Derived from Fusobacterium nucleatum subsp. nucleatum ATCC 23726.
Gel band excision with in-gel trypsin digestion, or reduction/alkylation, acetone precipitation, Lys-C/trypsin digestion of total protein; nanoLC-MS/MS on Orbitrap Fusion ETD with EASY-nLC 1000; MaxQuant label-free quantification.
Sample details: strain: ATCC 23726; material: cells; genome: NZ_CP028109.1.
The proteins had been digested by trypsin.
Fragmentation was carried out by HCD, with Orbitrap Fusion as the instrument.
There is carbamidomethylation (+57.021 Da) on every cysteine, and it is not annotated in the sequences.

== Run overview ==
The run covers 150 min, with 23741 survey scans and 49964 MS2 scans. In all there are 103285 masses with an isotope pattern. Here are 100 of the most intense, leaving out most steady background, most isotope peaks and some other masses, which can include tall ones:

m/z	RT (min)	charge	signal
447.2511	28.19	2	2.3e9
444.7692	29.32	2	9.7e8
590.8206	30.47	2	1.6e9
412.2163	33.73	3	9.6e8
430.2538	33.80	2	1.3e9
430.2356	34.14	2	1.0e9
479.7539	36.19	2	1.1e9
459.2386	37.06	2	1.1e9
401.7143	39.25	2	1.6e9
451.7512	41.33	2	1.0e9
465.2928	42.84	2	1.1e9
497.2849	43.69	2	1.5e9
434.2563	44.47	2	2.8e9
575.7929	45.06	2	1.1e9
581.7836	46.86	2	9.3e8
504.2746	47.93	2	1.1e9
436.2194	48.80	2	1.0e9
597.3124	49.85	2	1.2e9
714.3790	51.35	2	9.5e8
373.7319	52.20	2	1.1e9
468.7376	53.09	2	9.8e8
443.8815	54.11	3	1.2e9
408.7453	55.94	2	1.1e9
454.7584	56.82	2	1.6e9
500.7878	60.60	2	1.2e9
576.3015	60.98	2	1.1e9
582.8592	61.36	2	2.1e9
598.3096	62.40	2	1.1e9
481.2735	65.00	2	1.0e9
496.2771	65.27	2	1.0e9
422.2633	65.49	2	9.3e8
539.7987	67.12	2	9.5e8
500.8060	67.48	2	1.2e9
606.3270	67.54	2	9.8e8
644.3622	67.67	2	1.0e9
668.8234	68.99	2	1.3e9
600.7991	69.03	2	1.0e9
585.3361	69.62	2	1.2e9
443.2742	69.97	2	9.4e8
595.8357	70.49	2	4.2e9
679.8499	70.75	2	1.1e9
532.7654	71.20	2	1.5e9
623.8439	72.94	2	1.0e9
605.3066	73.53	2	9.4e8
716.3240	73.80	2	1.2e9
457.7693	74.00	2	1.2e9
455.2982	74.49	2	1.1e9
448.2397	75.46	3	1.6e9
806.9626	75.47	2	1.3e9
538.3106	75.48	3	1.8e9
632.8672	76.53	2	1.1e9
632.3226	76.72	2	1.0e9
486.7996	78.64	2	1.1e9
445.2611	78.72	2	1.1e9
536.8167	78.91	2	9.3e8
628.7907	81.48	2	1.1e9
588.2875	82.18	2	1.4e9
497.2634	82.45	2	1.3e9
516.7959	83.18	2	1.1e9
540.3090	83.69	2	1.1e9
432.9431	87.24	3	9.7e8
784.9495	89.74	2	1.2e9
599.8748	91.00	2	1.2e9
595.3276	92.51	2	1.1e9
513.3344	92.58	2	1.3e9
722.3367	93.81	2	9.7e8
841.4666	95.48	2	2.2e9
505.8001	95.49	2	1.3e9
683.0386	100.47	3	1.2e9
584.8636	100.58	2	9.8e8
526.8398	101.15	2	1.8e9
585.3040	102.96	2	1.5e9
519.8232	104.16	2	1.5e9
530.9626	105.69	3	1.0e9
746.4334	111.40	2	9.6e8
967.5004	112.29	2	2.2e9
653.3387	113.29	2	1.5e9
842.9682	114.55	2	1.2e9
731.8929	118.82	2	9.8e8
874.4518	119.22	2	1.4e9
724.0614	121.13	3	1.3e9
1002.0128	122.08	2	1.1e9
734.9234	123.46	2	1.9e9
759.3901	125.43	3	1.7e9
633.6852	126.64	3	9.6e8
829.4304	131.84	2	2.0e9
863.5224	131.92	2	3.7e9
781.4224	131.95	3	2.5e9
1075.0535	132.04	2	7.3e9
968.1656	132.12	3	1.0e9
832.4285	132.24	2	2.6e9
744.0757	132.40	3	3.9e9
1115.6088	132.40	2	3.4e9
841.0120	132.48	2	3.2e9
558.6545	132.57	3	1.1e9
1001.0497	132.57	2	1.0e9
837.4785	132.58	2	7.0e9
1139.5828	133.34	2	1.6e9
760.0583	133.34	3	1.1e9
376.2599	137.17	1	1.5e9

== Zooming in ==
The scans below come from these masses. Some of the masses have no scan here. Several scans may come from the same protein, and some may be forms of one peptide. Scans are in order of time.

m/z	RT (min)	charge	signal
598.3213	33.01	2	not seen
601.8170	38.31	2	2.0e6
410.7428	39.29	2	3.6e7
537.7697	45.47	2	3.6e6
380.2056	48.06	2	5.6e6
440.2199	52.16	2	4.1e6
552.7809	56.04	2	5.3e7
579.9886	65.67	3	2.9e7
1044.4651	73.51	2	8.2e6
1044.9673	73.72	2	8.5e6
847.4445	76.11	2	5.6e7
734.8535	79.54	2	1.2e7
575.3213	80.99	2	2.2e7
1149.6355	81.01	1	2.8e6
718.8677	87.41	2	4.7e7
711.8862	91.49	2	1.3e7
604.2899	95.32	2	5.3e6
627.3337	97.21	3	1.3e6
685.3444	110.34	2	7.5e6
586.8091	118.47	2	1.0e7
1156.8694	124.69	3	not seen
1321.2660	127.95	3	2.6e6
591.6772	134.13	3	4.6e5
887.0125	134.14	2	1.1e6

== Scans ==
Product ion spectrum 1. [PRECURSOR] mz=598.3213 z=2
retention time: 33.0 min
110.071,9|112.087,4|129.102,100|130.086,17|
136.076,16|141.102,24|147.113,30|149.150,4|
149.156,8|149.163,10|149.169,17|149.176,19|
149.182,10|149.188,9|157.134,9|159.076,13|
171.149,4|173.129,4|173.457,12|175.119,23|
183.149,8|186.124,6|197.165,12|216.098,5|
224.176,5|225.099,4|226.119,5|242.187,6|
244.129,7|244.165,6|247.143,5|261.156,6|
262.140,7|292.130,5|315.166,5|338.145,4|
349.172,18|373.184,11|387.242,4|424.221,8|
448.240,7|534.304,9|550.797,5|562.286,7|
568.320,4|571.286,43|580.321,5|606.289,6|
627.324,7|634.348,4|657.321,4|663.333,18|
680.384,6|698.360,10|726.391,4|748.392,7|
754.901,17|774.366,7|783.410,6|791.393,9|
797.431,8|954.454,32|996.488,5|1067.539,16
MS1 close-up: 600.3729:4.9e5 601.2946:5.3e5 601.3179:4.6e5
Sequences that fit:
* KLYQTNVSDK (confidence 99%)
Source protein: Uncharacterized protein (HMPREF0397_0060, D5RA25)
Fragment ions:
129.102	y1-H2O
954.454	y8
147.113	y1
663.333	y6
349.172	y3
130.086	y1-NH3
1067.539	y9
136.076	immonium Y
791.393	y7
262.140	y2
562.286	y5
748.392	b6
448.240	y4
244.129	y2-H2O
774.366	y7-NH3
242.187	b2
224.176	b2-H2O
315.166	internal-TNV
387.242	b3-H2O

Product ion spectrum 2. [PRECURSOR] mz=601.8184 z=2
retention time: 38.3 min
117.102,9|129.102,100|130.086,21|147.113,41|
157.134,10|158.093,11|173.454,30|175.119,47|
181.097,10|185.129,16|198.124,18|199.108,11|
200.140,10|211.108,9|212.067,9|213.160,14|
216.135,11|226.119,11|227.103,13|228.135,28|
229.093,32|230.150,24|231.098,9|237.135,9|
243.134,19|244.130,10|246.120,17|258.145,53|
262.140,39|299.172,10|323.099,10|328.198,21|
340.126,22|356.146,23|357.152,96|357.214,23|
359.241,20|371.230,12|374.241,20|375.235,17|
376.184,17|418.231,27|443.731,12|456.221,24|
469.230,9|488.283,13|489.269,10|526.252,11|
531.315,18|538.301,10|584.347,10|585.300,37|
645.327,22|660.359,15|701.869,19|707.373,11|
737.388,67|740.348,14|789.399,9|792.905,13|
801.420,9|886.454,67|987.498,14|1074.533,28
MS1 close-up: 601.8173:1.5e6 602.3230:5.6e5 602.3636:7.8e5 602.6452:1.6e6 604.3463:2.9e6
Sequences that fit:
* KSTPEELGVDK (confidence 99%)
Source protein: ATPase (HMPREF0397_0454, D5RB69)
Fragment ions:
129.102	y1-H2O
886.454	y8
147.113	y1
262.140	y2
1074.533	y10
418.231	y4
356.146	internal-PEE
130.086	y1-NH3
531.315	y5
198.124	b2-H2O
660.359	y6
987.498	y9
443.731	y8^2+
526.252	b5-NH3
199.108	b2-NH3
216.135	b2
299.172	b3-H2O
244.130	y2-H2O
469.230	internal-PEEL
789.399	y7

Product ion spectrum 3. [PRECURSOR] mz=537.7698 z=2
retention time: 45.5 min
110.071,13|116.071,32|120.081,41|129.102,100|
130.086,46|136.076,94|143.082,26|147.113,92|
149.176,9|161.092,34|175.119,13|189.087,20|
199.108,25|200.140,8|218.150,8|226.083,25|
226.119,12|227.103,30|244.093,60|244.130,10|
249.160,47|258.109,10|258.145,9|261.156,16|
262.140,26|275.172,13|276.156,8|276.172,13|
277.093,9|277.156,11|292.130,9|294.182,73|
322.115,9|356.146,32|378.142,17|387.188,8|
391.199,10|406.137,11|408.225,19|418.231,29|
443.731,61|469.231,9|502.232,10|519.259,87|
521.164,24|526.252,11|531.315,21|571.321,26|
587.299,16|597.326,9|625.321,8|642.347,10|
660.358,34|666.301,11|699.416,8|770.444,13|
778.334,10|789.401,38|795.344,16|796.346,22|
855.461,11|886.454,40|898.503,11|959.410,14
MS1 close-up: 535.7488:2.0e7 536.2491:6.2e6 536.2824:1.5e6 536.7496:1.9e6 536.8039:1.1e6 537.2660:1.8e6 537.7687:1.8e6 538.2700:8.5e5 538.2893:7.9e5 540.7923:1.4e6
Relative to scan 2, this peptide measures about 128.10 Da lighter. Shared peaks include that scan's y1, y2, y4, y5, y6, y7, y8 and y8^2+.
Sequences that fit:
* STPEELGVDK (confidence 99%)
Source protein: ATPase (HMPREF0397_0454, D5RB69)
Fragment ions:
129.102	y1-H2O
147.113	y1
443.731	y8^2+
130.086	y1-NH3
886.454	y8
789.401	y7
660.358	y6
161.092	a2
356.146	internal-PEE
418.231	y4
262.140	y2
531.315	y5
189.087	b2
526.252	internal-PEELG
244.130	y2-H2O
642.347	y6-H2O
258.145	a3
469.231	internal-PEEL
625.321	internal-PEELGV

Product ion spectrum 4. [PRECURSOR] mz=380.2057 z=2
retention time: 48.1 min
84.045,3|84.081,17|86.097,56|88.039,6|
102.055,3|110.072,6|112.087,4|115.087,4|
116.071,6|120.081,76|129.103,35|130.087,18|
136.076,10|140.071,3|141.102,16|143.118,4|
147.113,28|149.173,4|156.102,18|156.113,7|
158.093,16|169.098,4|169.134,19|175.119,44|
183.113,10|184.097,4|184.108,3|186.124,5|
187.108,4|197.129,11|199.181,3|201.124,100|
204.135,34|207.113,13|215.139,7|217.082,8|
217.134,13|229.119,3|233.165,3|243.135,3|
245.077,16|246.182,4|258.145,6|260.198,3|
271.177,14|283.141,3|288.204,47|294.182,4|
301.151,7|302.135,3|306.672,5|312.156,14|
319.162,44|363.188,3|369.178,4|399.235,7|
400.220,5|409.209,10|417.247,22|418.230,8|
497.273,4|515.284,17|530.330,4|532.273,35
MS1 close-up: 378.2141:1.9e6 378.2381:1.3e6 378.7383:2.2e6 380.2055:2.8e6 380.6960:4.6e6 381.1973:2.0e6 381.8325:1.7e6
Sequences that fit:
* FPPVN(deam)GK (confidence 99%)
Source protein: Uncharacterized protein (HMPREF0397_0060, D5RA25)
Fragment ions:
120.081	immonium F
319.162	y3
129.103	y1-H2O
204.135	y2
147.113	y1
130.087	y1-NH3
515.284	y5
84.081	immonium K-NH3
312.156	internal-PVN(deam)
217.134	a2
409.209	internal-PPVN(deam)
418.230	y4
301.151	y3-H2O
258.145	y5^2+
186.124	y2-H2O
306.672	y6^2+
400.220	y4-H2O
294.182	internal-PPV
187.108	y2-NH3
369.178	internal-PVN(deam)G
302.135	y3-NH3

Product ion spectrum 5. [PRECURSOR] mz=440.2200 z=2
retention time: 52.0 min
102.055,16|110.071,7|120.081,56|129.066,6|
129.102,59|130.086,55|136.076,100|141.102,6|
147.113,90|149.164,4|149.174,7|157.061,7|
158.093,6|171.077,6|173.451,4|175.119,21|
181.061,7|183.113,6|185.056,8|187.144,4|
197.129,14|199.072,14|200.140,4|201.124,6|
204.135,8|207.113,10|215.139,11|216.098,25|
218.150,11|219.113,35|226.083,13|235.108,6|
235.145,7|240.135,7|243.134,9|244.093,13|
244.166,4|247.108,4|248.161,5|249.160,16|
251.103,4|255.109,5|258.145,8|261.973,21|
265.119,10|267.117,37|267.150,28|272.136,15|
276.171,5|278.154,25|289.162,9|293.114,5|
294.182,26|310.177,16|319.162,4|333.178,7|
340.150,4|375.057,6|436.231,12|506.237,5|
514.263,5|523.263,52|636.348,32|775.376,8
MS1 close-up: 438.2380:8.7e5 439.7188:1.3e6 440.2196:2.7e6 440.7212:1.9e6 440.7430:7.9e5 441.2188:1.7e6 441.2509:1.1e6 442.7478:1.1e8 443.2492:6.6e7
Sequences that fit:
* NELSFNR (confidence 99%)
Source protein: ATPase (HMPREF0397_0454, D5RB69)
Fragment ions:
120.081	immonium F
523.263	y4
636.348	y5
216.098	a2
175.119	y1
102.055	immonium E
272.136	y2-NH3
226.083	b2-H2O
244.093	b2
436.231	y3
289.162	y2
158.093	y1-NH3
506.237	y4-NH3
340.150	b3-NH3

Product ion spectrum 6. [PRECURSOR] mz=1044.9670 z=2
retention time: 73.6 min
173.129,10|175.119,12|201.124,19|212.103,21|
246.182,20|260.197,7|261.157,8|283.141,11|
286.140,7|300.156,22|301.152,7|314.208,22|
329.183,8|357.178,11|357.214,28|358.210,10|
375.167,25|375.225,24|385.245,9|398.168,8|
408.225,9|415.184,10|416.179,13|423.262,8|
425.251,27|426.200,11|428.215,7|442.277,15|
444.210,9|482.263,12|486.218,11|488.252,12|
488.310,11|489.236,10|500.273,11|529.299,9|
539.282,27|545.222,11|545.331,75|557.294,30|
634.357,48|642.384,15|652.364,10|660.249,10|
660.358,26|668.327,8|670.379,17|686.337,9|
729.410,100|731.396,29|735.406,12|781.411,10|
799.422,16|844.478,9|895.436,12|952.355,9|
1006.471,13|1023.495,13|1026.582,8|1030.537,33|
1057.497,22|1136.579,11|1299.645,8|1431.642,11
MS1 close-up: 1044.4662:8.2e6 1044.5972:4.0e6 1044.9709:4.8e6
Sequences that fit:
* N(deam)GKDEDEYIQCTPNYLK isolated at M+1 (confidence 90%)
Source protein: Uncharacterized protein (HMPREF0397_0060, D5RA25)
Fragment ions:
634.357	y5
416.179	b4
1023.495	y8
1006.471	y8-NH3
895.436	y7
735.406	y6
283.141	b3-H2O
1136.579	y9
545.222	b5
660.249	b6
952.355	b8
1299.645	y10
423.262	y3
398.168	b4-H2O
260.197	y2
301.152	b3

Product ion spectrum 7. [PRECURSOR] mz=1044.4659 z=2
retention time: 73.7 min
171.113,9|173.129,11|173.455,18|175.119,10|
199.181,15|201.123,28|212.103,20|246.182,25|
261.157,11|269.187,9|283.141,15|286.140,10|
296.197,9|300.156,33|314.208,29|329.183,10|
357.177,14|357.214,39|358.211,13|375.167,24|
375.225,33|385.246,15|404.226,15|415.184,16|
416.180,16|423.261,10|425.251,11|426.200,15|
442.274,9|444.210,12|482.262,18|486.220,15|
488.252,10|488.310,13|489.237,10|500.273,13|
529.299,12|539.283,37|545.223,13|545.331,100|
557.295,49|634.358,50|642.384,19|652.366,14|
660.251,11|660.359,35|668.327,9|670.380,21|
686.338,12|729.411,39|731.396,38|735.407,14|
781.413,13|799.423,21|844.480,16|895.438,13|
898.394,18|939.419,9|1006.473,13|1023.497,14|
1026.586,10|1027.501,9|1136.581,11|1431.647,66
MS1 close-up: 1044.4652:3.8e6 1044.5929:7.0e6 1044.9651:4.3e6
Sequences that fit:
* N(deam)GKDEDEYIQCTPNYLK (confidence 75%)
Source protein: Uncharacterized protein (HMPREF0397_0060, D5RA25), if the peptide is right
Fragment ions:
634.358	y5
416.180	b4
283.141	b3-H2O
735.407	y6
1023.497	y8
1006.473	y8-NH3
545.223	b5
895.438	y7
1136.581	y9
660.251	b6
423.261	y3

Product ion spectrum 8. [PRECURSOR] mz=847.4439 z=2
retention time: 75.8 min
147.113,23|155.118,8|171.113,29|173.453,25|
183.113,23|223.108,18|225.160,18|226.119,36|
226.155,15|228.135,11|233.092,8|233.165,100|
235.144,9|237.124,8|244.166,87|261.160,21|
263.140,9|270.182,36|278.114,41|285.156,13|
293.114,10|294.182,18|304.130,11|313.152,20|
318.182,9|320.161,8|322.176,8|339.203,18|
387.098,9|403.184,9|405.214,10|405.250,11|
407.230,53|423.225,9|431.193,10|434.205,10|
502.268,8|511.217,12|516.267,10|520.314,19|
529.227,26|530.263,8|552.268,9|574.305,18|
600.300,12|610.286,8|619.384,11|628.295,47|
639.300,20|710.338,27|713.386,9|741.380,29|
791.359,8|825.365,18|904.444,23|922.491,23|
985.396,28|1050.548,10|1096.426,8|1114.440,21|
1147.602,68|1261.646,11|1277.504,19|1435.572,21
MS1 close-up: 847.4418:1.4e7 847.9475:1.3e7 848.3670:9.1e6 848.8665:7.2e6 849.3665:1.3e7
Sequences that fit:
* IGVYNPQSSEVIYPK (confidence 99%)
Source protein: Uncharacterized protein (HMPREF0397_0060, D5RA25)
Fragment ions:
244.166	y2
1147.602	y10
407.230	y3
628.295	internal-PQSSEV
270.182	b3
171.113	b2
529.227	internal-PQSSE
147.113	y1
922.491	y8
313.152	internal-PQS
520.314	y4
574.305	y10^2+
226.155	y2-H2O
619.384	y5
1261.646	y11
1050.548	y9
434.205	internal-GVYN
403.184	internal-SSEV
530.263	b5-NH3
320.161	internal-GVY
Likely interfering peptide: FIGTYECDASEEFK, 2+, precursor 848.37. Ions: b2 261.160, y2 294.182, b3 318.182, y3 423.225, y4 552.268, y5 639.300, y6 710.338, y7 825.365, y8 985.396, y9 1114.440, y10 1277.504, y12 1435.572

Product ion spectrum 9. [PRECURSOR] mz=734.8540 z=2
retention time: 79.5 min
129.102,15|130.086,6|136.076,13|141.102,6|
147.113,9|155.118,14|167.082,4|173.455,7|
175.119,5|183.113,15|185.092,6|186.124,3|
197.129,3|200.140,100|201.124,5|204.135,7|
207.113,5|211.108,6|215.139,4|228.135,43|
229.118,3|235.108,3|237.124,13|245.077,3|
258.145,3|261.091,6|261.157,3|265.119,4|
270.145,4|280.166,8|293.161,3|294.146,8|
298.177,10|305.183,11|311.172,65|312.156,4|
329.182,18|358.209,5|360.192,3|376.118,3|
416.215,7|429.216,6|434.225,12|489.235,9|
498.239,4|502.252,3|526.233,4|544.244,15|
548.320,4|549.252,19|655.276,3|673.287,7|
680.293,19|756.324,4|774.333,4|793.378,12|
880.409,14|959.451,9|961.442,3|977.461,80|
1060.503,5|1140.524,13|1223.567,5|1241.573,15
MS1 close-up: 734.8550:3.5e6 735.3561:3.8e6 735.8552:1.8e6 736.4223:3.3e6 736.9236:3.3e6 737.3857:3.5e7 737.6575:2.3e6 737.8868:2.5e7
Sequences that fit:
* NITYPSLMDETGK (confidence 99%)
Source protein: Redoxin family protein (tlpA2, D5RAB5)
Fragment ions:
200.140	a2
977.461	y9
311.172	b3-H2O
228.135	b2
680.293	y6
549.252	y5
329.182	b3
183.113	internal-SL-H2O
544.244	internal-PSLMD
129.102	y1-H2O
1241.573	y11
880.409	y8
136.076	immonium Y
1140.524	y10
237.124	internal-TY-CO
434.225	y4
793.378	y7
305.183	y3
298.177	internal-PSL
489.235	y9^2+
959.451	y9-H2O
147.113	y1
280.166	internal-PSL-H2O
416.215	y4-H2O
204.135	y2
673.287	internal-PSLMDE
185.092	internal-PS
429.216	internal-PSLM
211.108	b2-NH3
130.086	y1-NH3
1223.567	y11-H2O
201.124	internal-SL
312.156	b3-NH3
215.139	internal-IT
167.082	internal-PS-H2O
265.119	internal-TY
197.129	internal-IT-H2O
245.077	internal-DE
186.124	y2-H2O
376.118	internal-MDE

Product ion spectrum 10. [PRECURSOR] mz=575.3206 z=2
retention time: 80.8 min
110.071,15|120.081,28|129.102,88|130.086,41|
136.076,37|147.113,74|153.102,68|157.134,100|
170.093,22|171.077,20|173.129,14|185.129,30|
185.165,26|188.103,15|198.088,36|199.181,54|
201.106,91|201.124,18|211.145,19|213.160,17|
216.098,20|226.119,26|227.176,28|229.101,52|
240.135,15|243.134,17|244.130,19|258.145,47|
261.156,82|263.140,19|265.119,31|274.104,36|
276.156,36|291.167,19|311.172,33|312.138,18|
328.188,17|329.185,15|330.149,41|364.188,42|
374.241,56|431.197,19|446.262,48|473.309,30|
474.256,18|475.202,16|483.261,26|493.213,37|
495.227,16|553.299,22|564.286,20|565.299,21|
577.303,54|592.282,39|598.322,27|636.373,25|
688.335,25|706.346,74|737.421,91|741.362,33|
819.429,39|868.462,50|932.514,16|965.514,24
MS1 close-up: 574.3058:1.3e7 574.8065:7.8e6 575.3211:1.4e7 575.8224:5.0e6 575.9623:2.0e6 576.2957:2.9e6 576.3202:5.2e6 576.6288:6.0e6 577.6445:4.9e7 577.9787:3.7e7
Sequences that fit:
* ALPMTYVINK (confidence 99%)
Source protein: Redoxin family protein (tlpA2, D5RAB5)
Fragment ions:
157.134	a2
737.421	y6
129.102	y1-H2O
261.156	y2
147.113	y1
374.241	y3
868.462	y7
364.188	internal-TYV
330.149	internal-PMT
130.086	y1-NH3
592.282	internal-PMTYV
493.213	internal-PMTY
136.076	immonium Y
473.309	y4
185.129	b2
483.261	y8^2+
636.373	y5
965.514	y8
244.130	y2-NH3
474.256	y8-H2O^2+
312.138	internal-PMT-H2O
495.227	internal-MTYV
Likely interfering peptide: QSLIEMGLEK, 2+, precursor 574.31. Ions: b2 216.098, y2 276.156, b3 329.185, y4 446.262, y5 577.303, y6 706.346, y7 819.429, y8 932.514

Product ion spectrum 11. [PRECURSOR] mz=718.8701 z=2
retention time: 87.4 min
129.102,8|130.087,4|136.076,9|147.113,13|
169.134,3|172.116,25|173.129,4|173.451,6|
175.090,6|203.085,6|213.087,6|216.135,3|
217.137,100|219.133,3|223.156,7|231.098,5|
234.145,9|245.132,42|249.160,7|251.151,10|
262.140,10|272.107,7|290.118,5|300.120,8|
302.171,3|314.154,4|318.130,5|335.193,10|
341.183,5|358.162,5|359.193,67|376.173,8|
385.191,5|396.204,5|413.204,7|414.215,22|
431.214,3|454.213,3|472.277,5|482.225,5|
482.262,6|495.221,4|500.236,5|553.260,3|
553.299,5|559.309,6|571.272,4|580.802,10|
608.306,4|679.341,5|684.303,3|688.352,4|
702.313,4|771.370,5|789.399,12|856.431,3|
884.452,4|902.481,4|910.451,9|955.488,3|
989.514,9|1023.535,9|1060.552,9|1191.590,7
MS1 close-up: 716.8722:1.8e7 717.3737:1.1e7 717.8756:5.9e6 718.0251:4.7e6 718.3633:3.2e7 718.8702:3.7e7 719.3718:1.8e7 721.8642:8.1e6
Sequences that fit:
* YLHLDEIAFTSK (confidence 90%)
Source protein: Uncharacterized protein (HMPREF0397_0060, D5RA25)
Fragment ions:
414.215	b3
147.113	y1
580.802	y10^2+
335.193	y3
234.145	y2
136.076	immonium Y
1023.535	y9
910.451	y8
129.102	y1-H2O
249.160	a2
482.262	y4
358.162	internal-LDE
771.370	b6
396.204	b3-H2O
553.299	y5
130.087	y1-NH3
495.221	internal-HLDE
884.452	b7
955.488	b8
216.135	y2-H2O
Likely interfering peptide: MIMASITESIPDK, 2+, precursor 718.36. Ions: b2 245.132, y2 262.140, y3 359.193, b3 376.173, y4 472.277, y5 559.309, y6 688.352, y7 789.399, y8 902.481, y9 989.514, y10 1060.552, y11 1191.590

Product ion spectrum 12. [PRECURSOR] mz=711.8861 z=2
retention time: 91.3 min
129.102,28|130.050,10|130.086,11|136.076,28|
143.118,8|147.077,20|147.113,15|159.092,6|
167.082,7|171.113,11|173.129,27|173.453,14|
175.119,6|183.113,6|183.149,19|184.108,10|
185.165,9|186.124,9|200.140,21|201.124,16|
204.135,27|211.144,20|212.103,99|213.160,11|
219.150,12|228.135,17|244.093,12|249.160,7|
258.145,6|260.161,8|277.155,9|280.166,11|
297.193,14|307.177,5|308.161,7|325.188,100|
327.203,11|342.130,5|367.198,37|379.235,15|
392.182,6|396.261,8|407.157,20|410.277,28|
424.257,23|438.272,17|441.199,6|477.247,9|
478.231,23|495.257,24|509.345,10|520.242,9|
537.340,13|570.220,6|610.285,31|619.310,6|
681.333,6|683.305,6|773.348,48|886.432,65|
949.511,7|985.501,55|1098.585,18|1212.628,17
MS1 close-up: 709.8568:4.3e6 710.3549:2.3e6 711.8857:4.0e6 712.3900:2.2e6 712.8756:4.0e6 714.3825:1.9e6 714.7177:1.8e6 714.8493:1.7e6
Sequences that fit:
* LPNIVLYDQYGK (confidence 99%)
Source protein: Redoxin family protein (tlpA2, D5RAB5)
Fragment ions:
325.188	b3
212.103	internal-PN
886.432	y7
985.501	y8
773.348	y6
367.198	y3
610.285	y5
410.277	a4
136.076	immonium Y
129.102	y1-H2O
204.135	y2
495.257	y4
478.231	y4-NH3
424.257	internal-PNIV
200.140	internal-NI-CO
211.144	b2
407.157	internal-YDQ
183.149	a2
1098.585	y9
1212.628	y10
438.272	b4
228.135	internal-NI
147.113	y1
297.193	a3
537.340	b5
244.093	internal-DQ
327.203	internal-NIV
213.160	internal-IV
130.086	y1-NH3
184.108	internal-PN-CO
509.345	a5
186.124	y2-H2O
477.247	y4-H2O
185.165	internal-IV-CO
520.242	internal-LYDQ
277.155	internal-LY
308.161	b3-NH3
249.160	internal-LY-CO
392.182	internal-LYD
570.220	internal-YDQY
307.177	b3-H2O

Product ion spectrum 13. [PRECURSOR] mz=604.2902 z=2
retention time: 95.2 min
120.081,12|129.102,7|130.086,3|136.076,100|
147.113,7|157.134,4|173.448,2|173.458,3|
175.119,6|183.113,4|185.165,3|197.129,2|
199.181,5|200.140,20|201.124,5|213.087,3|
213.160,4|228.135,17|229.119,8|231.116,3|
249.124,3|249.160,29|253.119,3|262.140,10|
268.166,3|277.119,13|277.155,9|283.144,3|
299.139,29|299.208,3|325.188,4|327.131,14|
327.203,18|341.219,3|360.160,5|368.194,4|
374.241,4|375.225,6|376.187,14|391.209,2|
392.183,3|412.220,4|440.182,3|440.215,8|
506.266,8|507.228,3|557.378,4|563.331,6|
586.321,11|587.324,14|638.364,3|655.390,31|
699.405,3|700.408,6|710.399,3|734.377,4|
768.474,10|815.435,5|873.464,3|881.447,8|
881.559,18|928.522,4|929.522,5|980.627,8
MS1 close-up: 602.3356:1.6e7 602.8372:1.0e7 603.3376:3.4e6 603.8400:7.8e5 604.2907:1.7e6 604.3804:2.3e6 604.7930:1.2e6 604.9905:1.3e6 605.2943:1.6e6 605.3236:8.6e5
Sequences that fit:
* YYFEVMIDK (confidence 99%)
Source protein: Uncharacterized protein (HMPREF0397_0060, D5RA25)
Fragment ions:
136.076	immonium Y
299.139	a2
376.187	internal-FEV
327.131	b2
587.324	y5-H2O
120.081	immonium F
262.140	y2
506.266	y4
881.447	y7
147.113	y1
129.102	y1-H2O
375.225	y3
360.160	internal-EVM
734.377	y6
507.228	internal-FEVM
440.182	internal-YFE
130.086	y1-NH3

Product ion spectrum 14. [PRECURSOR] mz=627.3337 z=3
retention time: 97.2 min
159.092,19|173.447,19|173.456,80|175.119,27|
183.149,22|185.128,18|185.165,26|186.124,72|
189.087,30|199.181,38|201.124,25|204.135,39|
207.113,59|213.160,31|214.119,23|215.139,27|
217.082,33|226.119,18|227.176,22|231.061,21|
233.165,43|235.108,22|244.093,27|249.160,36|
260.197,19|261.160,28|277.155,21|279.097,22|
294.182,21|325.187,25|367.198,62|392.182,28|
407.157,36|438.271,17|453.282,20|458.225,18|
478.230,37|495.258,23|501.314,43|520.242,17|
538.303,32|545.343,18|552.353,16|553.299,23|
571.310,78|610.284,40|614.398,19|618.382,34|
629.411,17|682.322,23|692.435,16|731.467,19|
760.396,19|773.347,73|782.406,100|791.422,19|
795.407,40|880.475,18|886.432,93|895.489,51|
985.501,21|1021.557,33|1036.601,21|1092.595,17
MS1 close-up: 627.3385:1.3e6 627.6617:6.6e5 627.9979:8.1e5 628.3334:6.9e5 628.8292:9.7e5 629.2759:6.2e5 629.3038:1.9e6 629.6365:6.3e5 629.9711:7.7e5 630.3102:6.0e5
Relative to scan 12, this peptide measures about 457.22 Da heavier. Recurring here: that scan's y2, y3, y4, y5, y6, y7 and y8. Shifted by that mass: scan 12's b3 to 782.406 (b7 here), b4 to 895.489 (b8 here).
Sequences that fit:
* DDVKLPNIVLYDQYGK (confidence 99%)
Source protein: Redoxin family protein (tlpA2, D5RAB5)
Fragment ions:
782.406	b7
886.432	y7
571.310	b5
773.347	y6
186.124	y2-H2O
367.198	y3
895.489	b8
610.284	y5
204.135	y2
478.230	y4-NH3
407.157	internal-YDQ
392.182	internal-LYD
325.187	internal-LPN
495.258	y4
553.299	b5-H2O
231.061	b2
985.501	y8
277.155	b5-H2O^2+
453.282	internal-KLPN
458.225	b4
438.271	internal-LPNI
520.242	internal-LYDQ

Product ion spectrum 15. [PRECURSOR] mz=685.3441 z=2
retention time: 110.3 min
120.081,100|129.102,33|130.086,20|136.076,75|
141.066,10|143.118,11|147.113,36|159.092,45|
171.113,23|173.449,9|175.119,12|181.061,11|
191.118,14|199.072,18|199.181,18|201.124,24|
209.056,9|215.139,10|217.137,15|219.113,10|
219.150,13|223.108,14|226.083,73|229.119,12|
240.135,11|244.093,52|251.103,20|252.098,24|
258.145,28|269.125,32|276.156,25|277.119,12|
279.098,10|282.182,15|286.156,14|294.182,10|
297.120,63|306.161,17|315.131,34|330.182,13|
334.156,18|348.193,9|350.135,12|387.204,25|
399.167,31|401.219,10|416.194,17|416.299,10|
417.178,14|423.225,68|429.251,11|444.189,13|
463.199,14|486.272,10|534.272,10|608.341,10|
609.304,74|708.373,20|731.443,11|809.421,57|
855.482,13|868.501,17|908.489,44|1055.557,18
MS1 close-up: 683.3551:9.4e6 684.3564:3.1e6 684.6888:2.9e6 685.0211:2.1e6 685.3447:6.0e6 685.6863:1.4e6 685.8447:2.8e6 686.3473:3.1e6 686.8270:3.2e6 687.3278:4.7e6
Sequences that fit:
* ENAFVTVWFEK (confidence 99%)
Source protein: Uncharacterized protein (HMPREF0397_0060, D5RA25)
Fragment ions:
120.081	immonium F
609.304	y4
226.083	b2-H2O
423.225	y3
297.120	b3-H2O
809.421	y6
244.093	b2
159.092	immonium W
908.489	y7
147.113	y1
315.131	b3
129.102	y1-H2O
258.145	y2-H2O
387.204	internal-TVW
276.156	y2
201.124	internal-VT
130.086	y1-NH3
708.373	y5
334.156	internal-WF
1055.557	y8
306.161	internal-WF-CO
463.199	internal-WFE
286.156	internal-VW
191.118	internal-AF-CO
444.189	b4-H2O
330.182	internal-FVT-H2O
277.119	internal-FE
534.272	internal-TVWF
486.272	internal-VTVW
219.113	internal-AF
348.193	internal-FVT

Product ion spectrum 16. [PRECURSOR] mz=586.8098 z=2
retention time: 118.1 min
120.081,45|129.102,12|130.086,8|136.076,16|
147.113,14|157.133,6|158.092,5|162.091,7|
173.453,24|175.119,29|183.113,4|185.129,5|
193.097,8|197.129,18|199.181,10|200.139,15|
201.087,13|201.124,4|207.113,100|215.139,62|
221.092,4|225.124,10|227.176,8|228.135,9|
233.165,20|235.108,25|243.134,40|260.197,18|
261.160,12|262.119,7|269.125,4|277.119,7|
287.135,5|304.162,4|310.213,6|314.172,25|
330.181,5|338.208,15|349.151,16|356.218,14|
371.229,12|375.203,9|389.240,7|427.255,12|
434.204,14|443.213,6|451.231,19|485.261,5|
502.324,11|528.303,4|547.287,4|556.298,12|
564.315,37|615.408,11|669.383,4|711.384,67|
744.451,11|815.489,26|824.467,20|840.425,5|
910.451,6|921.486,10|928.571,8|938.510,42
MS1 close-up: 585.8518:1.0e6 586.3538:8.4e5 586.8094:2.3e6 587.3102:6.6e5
Sequences that fit:
* SFNLFIFER (confidence 99%)
Source protein: Uncharacterized protein (HMPREF0397_0060, D5RA25)
Fragment ions:
207.113	a2
711.384	y5
120.081	immonium F
938.510	y7
564.315	y4
175.119	y1
235.108	b2
824.467	y6
233.165	internal-LF-CO
451.231	y3
349.151	b3
200.139	internal-NL-CO
434.204	y3-NH3
261.160	internal-LF
921.486	y7-NH3
375.203	internal-FNL
228.135	internal-NL
262.119	internal-FN
277.119	internal-FE
287.135	y2-NH3
158.092	y1-NH3
547.287	y4-NH3
304.162	y2
Likely interfering peptide: ELIAELLEIK, 2+, precursor 585.85. Ions: y1 147.113, b2 243.134, y2 260.197, b3 356.218, y3 389.240, b4 427.255, y4 502.324, b5 556.298, y5 615.408, b6 669.383, y6 744.451, y7 815.489, y8 928.571

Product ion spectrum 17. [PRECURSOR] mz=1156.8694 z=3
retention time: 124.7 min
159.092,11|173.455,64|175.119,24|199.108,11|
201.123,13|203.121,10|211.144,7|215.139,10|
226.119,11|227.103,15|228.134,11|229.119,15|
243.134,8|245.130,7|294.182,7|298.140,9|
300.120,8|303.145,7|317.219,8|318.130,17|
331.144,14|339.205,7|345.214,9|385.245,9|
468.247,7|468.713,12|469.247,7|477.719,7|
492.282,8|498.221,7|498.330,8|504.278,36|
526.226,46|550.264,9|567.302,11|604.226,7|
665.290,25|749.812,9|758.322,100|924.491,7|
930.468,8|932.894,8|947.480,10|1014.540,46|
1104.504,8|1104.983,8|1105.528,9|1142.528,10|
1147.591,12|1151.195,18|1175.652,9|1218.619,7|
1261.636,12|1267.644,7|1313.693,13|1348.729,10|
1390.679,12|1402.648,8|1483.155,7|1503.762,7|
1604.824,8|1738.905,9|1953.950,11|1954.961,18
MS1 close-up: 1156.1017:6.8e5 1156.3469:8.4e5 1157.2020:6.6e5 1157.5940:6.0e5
Sequences that fit:
* YRTEDRDDTFTDWYTIENSINTLDSLER (confidence 90%)
Source protein: Uncharacterized protein (HMPREF0397_0060, D5RA25)
Fragment ions:
758.322	b12^2+
526.226	b8^2+
504.278	y4
665.290	b5
175.119	y1
1151.195	prec-NH3^3+
1954.961	y16 iso1
229.119	internal-LD
201.123	internal-SI
468.713	b7^2+
1261.636	y11
1147.591	y10
1390.679	y12
159.092	immonium W
228.134	internal-IN
1953.950	y16
215.139	internal-TI
947.480	y8
550.264	b4
749.812	b12-NH3^2+
243.134	internal-IE
1604.824	y14
932.894	b14^2+
1402.648	y23^2+
1483.155	b24^2+
1503.762	y13
303.145	b2-NH3

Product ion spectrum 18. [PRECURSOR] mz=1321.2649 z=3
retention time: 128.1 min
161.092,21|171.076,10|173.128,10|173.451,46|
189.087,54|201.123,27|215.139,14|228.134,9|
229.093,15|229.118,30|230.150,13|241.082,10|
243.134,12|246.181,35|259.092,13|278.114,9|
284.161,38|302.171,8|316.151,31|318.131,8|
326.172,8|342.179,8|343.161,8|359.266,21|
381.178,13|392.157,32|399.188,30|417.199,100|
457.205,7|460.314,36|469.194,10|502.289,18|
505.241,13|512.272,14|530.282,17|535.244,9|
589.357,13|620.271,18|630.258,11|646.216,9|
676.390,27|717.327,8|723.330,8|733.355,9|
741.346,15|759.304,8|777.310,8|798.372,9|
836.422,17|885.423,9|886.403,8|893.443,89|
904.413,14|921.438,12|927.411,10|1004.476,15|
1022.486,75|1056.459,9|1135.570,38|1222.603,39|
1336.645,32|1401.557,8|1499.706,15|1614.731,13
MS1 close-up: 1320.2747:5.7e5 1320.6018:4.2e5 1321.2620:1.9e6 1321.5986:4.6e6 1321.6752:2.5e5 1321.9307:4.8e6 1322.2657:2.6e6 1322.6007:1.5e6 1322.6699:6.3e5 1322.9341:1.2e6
Sequences that fit:
* TSIDINNYIEEFTKYEEEEDYNSLEGCSETIVK (confidence 99%)
Source protein: Uncharacterized protein (HMPREF0397_0060, D5RA25)
Fragment ions:
417.199	b4
893.443	y8
1022.486	y9
189.087	b2
1222.603	y11
1135.570	y10
284.161	b3-H2O
460.314	y4
246.181	y2
392.157	internal-NNY
1336.645	y12
316.151	internal-SID
229.118	internal-ID
399.188	b4-H2O
201.123	internal-SI
676.390	y6
161.092	a2
359.266	y3
502.289	a5
836.422	y7
530.282	b5
741.346	b7-NH3
1004.476	y9-H2O
1499.706	y13
229.093	internal-NN
904.413	b8-NH3
512.272	b5-H2O
215.139	internal-TI
589.357	y5
230.150	internal-TK
259.092	internal-EE
505.241	internal-INNY
1614.731	y14
243.134	internal-IE
921.438	b8
171.076	b2-H2O
173.128	internal-SI-CO
241.082	internal-EE-H2O
278.114	internal-NY
535.244	internal-YIEE
228.134	internal-IN
318.131	internal-SET
343.161	internal-DIN
342.179	internal-INN
302.171	b3
457.205	internal-DINN

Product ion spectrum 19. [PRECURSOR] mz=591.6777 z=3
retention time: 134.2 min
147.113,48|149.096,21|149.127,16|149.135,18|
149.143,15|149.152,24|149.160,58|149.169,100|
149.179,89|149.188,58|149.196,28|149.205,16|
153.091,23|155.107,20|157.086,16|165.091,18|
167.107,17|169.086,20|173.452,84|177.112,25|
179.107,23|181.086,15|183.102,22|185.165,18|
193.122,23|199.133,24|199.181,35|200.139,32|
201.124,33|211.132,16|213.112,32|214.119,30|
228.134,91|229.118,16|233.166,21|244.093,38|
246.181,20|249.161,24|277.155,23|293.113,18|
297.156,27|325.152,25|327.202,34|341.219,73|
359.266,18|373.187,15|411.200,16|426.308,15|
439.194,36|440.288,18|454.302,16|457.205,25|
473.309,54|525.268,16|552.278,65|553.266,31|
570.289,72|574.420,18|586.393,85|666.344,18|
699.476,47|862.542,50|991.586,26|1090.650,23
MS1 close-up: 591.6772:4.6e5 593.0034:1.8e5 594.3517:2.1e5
Sequences that fit:
* ENVNLIVEYLINLVK (confidence 99%)
Source protein: ATPase (HMPREF0397_0454, D5RB69)
Fragment ions:
586.393	y5
341.219	internal-NLI
570.289	b5
552.278	b5-H2O
473.309	y4
862.542	y7
147.113	y1
699.476	y6
244.093	b2
439.194	b4-H2O
327.202	internal-VNL
553.266	b5-NH3
991.586	y8
325.152	b3-H2O
457.205	b4
1090.650	y9
246.181	y2
666.344	b6-NH3
440.288	internal-VNLI
359.266	y3
454.302	internal-LINL

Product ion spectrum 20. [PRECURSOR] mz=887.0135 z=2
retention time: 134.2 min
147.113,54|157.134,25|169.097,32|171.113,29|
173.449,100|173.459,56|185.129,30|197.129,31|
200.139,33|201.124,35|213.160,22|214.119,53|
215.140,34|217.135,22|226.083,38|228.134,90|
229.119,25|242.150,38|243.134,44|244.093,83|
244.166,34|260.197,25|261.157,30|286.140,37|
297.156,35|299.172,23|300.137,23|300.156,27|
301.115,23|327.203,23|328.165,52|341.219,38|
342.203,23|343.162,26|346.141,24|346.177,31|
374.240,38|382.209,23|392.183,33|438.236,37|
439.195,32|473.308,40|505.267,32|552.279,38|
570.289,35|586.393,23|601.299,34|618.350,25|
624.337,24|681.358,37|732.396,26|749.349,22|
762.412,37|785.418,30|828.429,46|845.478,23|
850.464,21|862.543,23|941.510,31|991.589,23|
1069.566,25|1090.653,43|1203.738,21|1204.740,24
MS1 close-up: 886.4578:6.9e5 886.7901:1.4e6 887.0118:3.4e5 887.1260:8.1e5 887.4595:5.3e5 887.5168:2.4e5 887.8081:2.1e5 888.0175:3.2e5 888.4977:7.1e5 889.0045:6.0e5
The same neutral mass as scan 19, at another charge and at about the same time. The peaks in common include that scan's b2, b5, y1, y4, y5, y7, y8 and y9.
Sequences that fit:
* ENVNLIVEYLINLVK (confidence 99%)
Source protein: ATPase (HMPREF0397_0454, D5RB69)
Fragment ions:
244.093	b2
147.113	y1
1090.653	y9
473.308	y4
226.083	b2-H2O
552.279	b5-H2O
341.219	internal-NLI
570.289	b5
392.183	internal-VEY
505.267	internal-IVEY
439.195	b4-H2O
343.162	b3
1204.740	y10 iso1
862.543	y7
586.393	y5
342.203	internal-IVE
327.203	internal-VNL
991.589	y8
1203.738	y10

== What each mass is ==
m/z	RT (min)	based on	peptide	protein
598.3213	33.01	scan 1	KLYQTNVSDK	Uncharacterized protein (D5RA25)
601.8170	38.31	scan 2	KSTPEELGVDK	ATPase (D5RB69)
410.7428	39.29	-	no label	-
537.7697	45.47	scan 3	STPEELGVDK	ATPase (D5RB69)
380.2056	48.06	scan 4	FPPVN(deam)GK	Uncharacterized protein (D5RA25)
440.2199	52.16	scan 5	NELSFNR	ATPase (D5RB69)
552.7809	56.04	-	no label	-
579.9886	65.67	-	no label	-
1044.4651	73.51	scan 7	N(deam)GKDEDEYIQCTPNYLK (uncertain)	Uncharacterized protein (D5RA25), if the peptide is right
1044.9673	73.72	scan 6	N(deam)GKDEDEYIQCTPNYLK isolated at M+1	Uncharacterized protein (D5RA25)
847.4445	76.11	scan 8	IGVYNPQSSEVIYPK	Uncharacterized protein (D5RA25)
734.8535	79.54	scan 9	NITYPSLMDETGK	tlpA2
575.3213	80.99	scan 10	ALPMTYVINK	tlpA2
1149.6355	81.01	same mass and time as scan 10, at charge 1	ALPMTYVINK	tlpA2
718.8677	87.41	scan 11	YLHLDEIAFTSK	Uncharacterized protein (D5RA25)
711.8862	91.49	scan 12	LPNIVLYDQYGK	tlpA2
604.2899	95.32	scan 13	YYFEVMIDK	Uncharacterized protein (D5RA25)
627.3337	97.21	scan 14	DDVKLPNIVLYDQYGK	tlpA2
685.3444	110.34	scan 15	ENAFVTVWFEK	Uncharacterized protein (D5RA25)
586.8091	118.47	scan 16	SFNLFIFER	Uncharacterized protein (D5RA25)
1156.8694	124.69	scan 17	YRTEDRDDTFTDWYTIENSINTLDSLER	Uncharacterized protein (D5RA25)
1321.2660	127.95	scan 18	TSIDINNYIEEFTKYEEEEDYNSLEGCSETIVK	Uncharacterized protein (D5RA25)
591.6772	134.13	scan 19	ENVNLIVEYLINLVK	ATPase (D5RB69)
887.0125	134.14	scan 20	ENVNLIVEYLINLVK	ATPase (D5RB69)

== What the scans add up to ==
- Scans 1, 4, 6, 8, 11, 13, 15, 16, 17 and 18: 10 peptides of Uncharacterized protein (HMPREF0397_0060, D5RA25). These scans cover residues 2-10, 16-48, 57-75, 116-130, 137-164, 170-197 and 210-228 of its 256 residues. Scan 7 may belong here too.
- Scans 2, 3, 5, 19 and 20: 4 peptides of ATPase (HMPREF0397_0454, D5RB69). These scans cover residues 8-14, 149-159 and 243-257 of its 289 residues.
- Scans 9, 10, 12 and 14: 4 peptides of Redoxin family protein (tlpA2, D5RAB5). These scans cover residues 29-44, 121-133 and 142-151 of its 179 residues.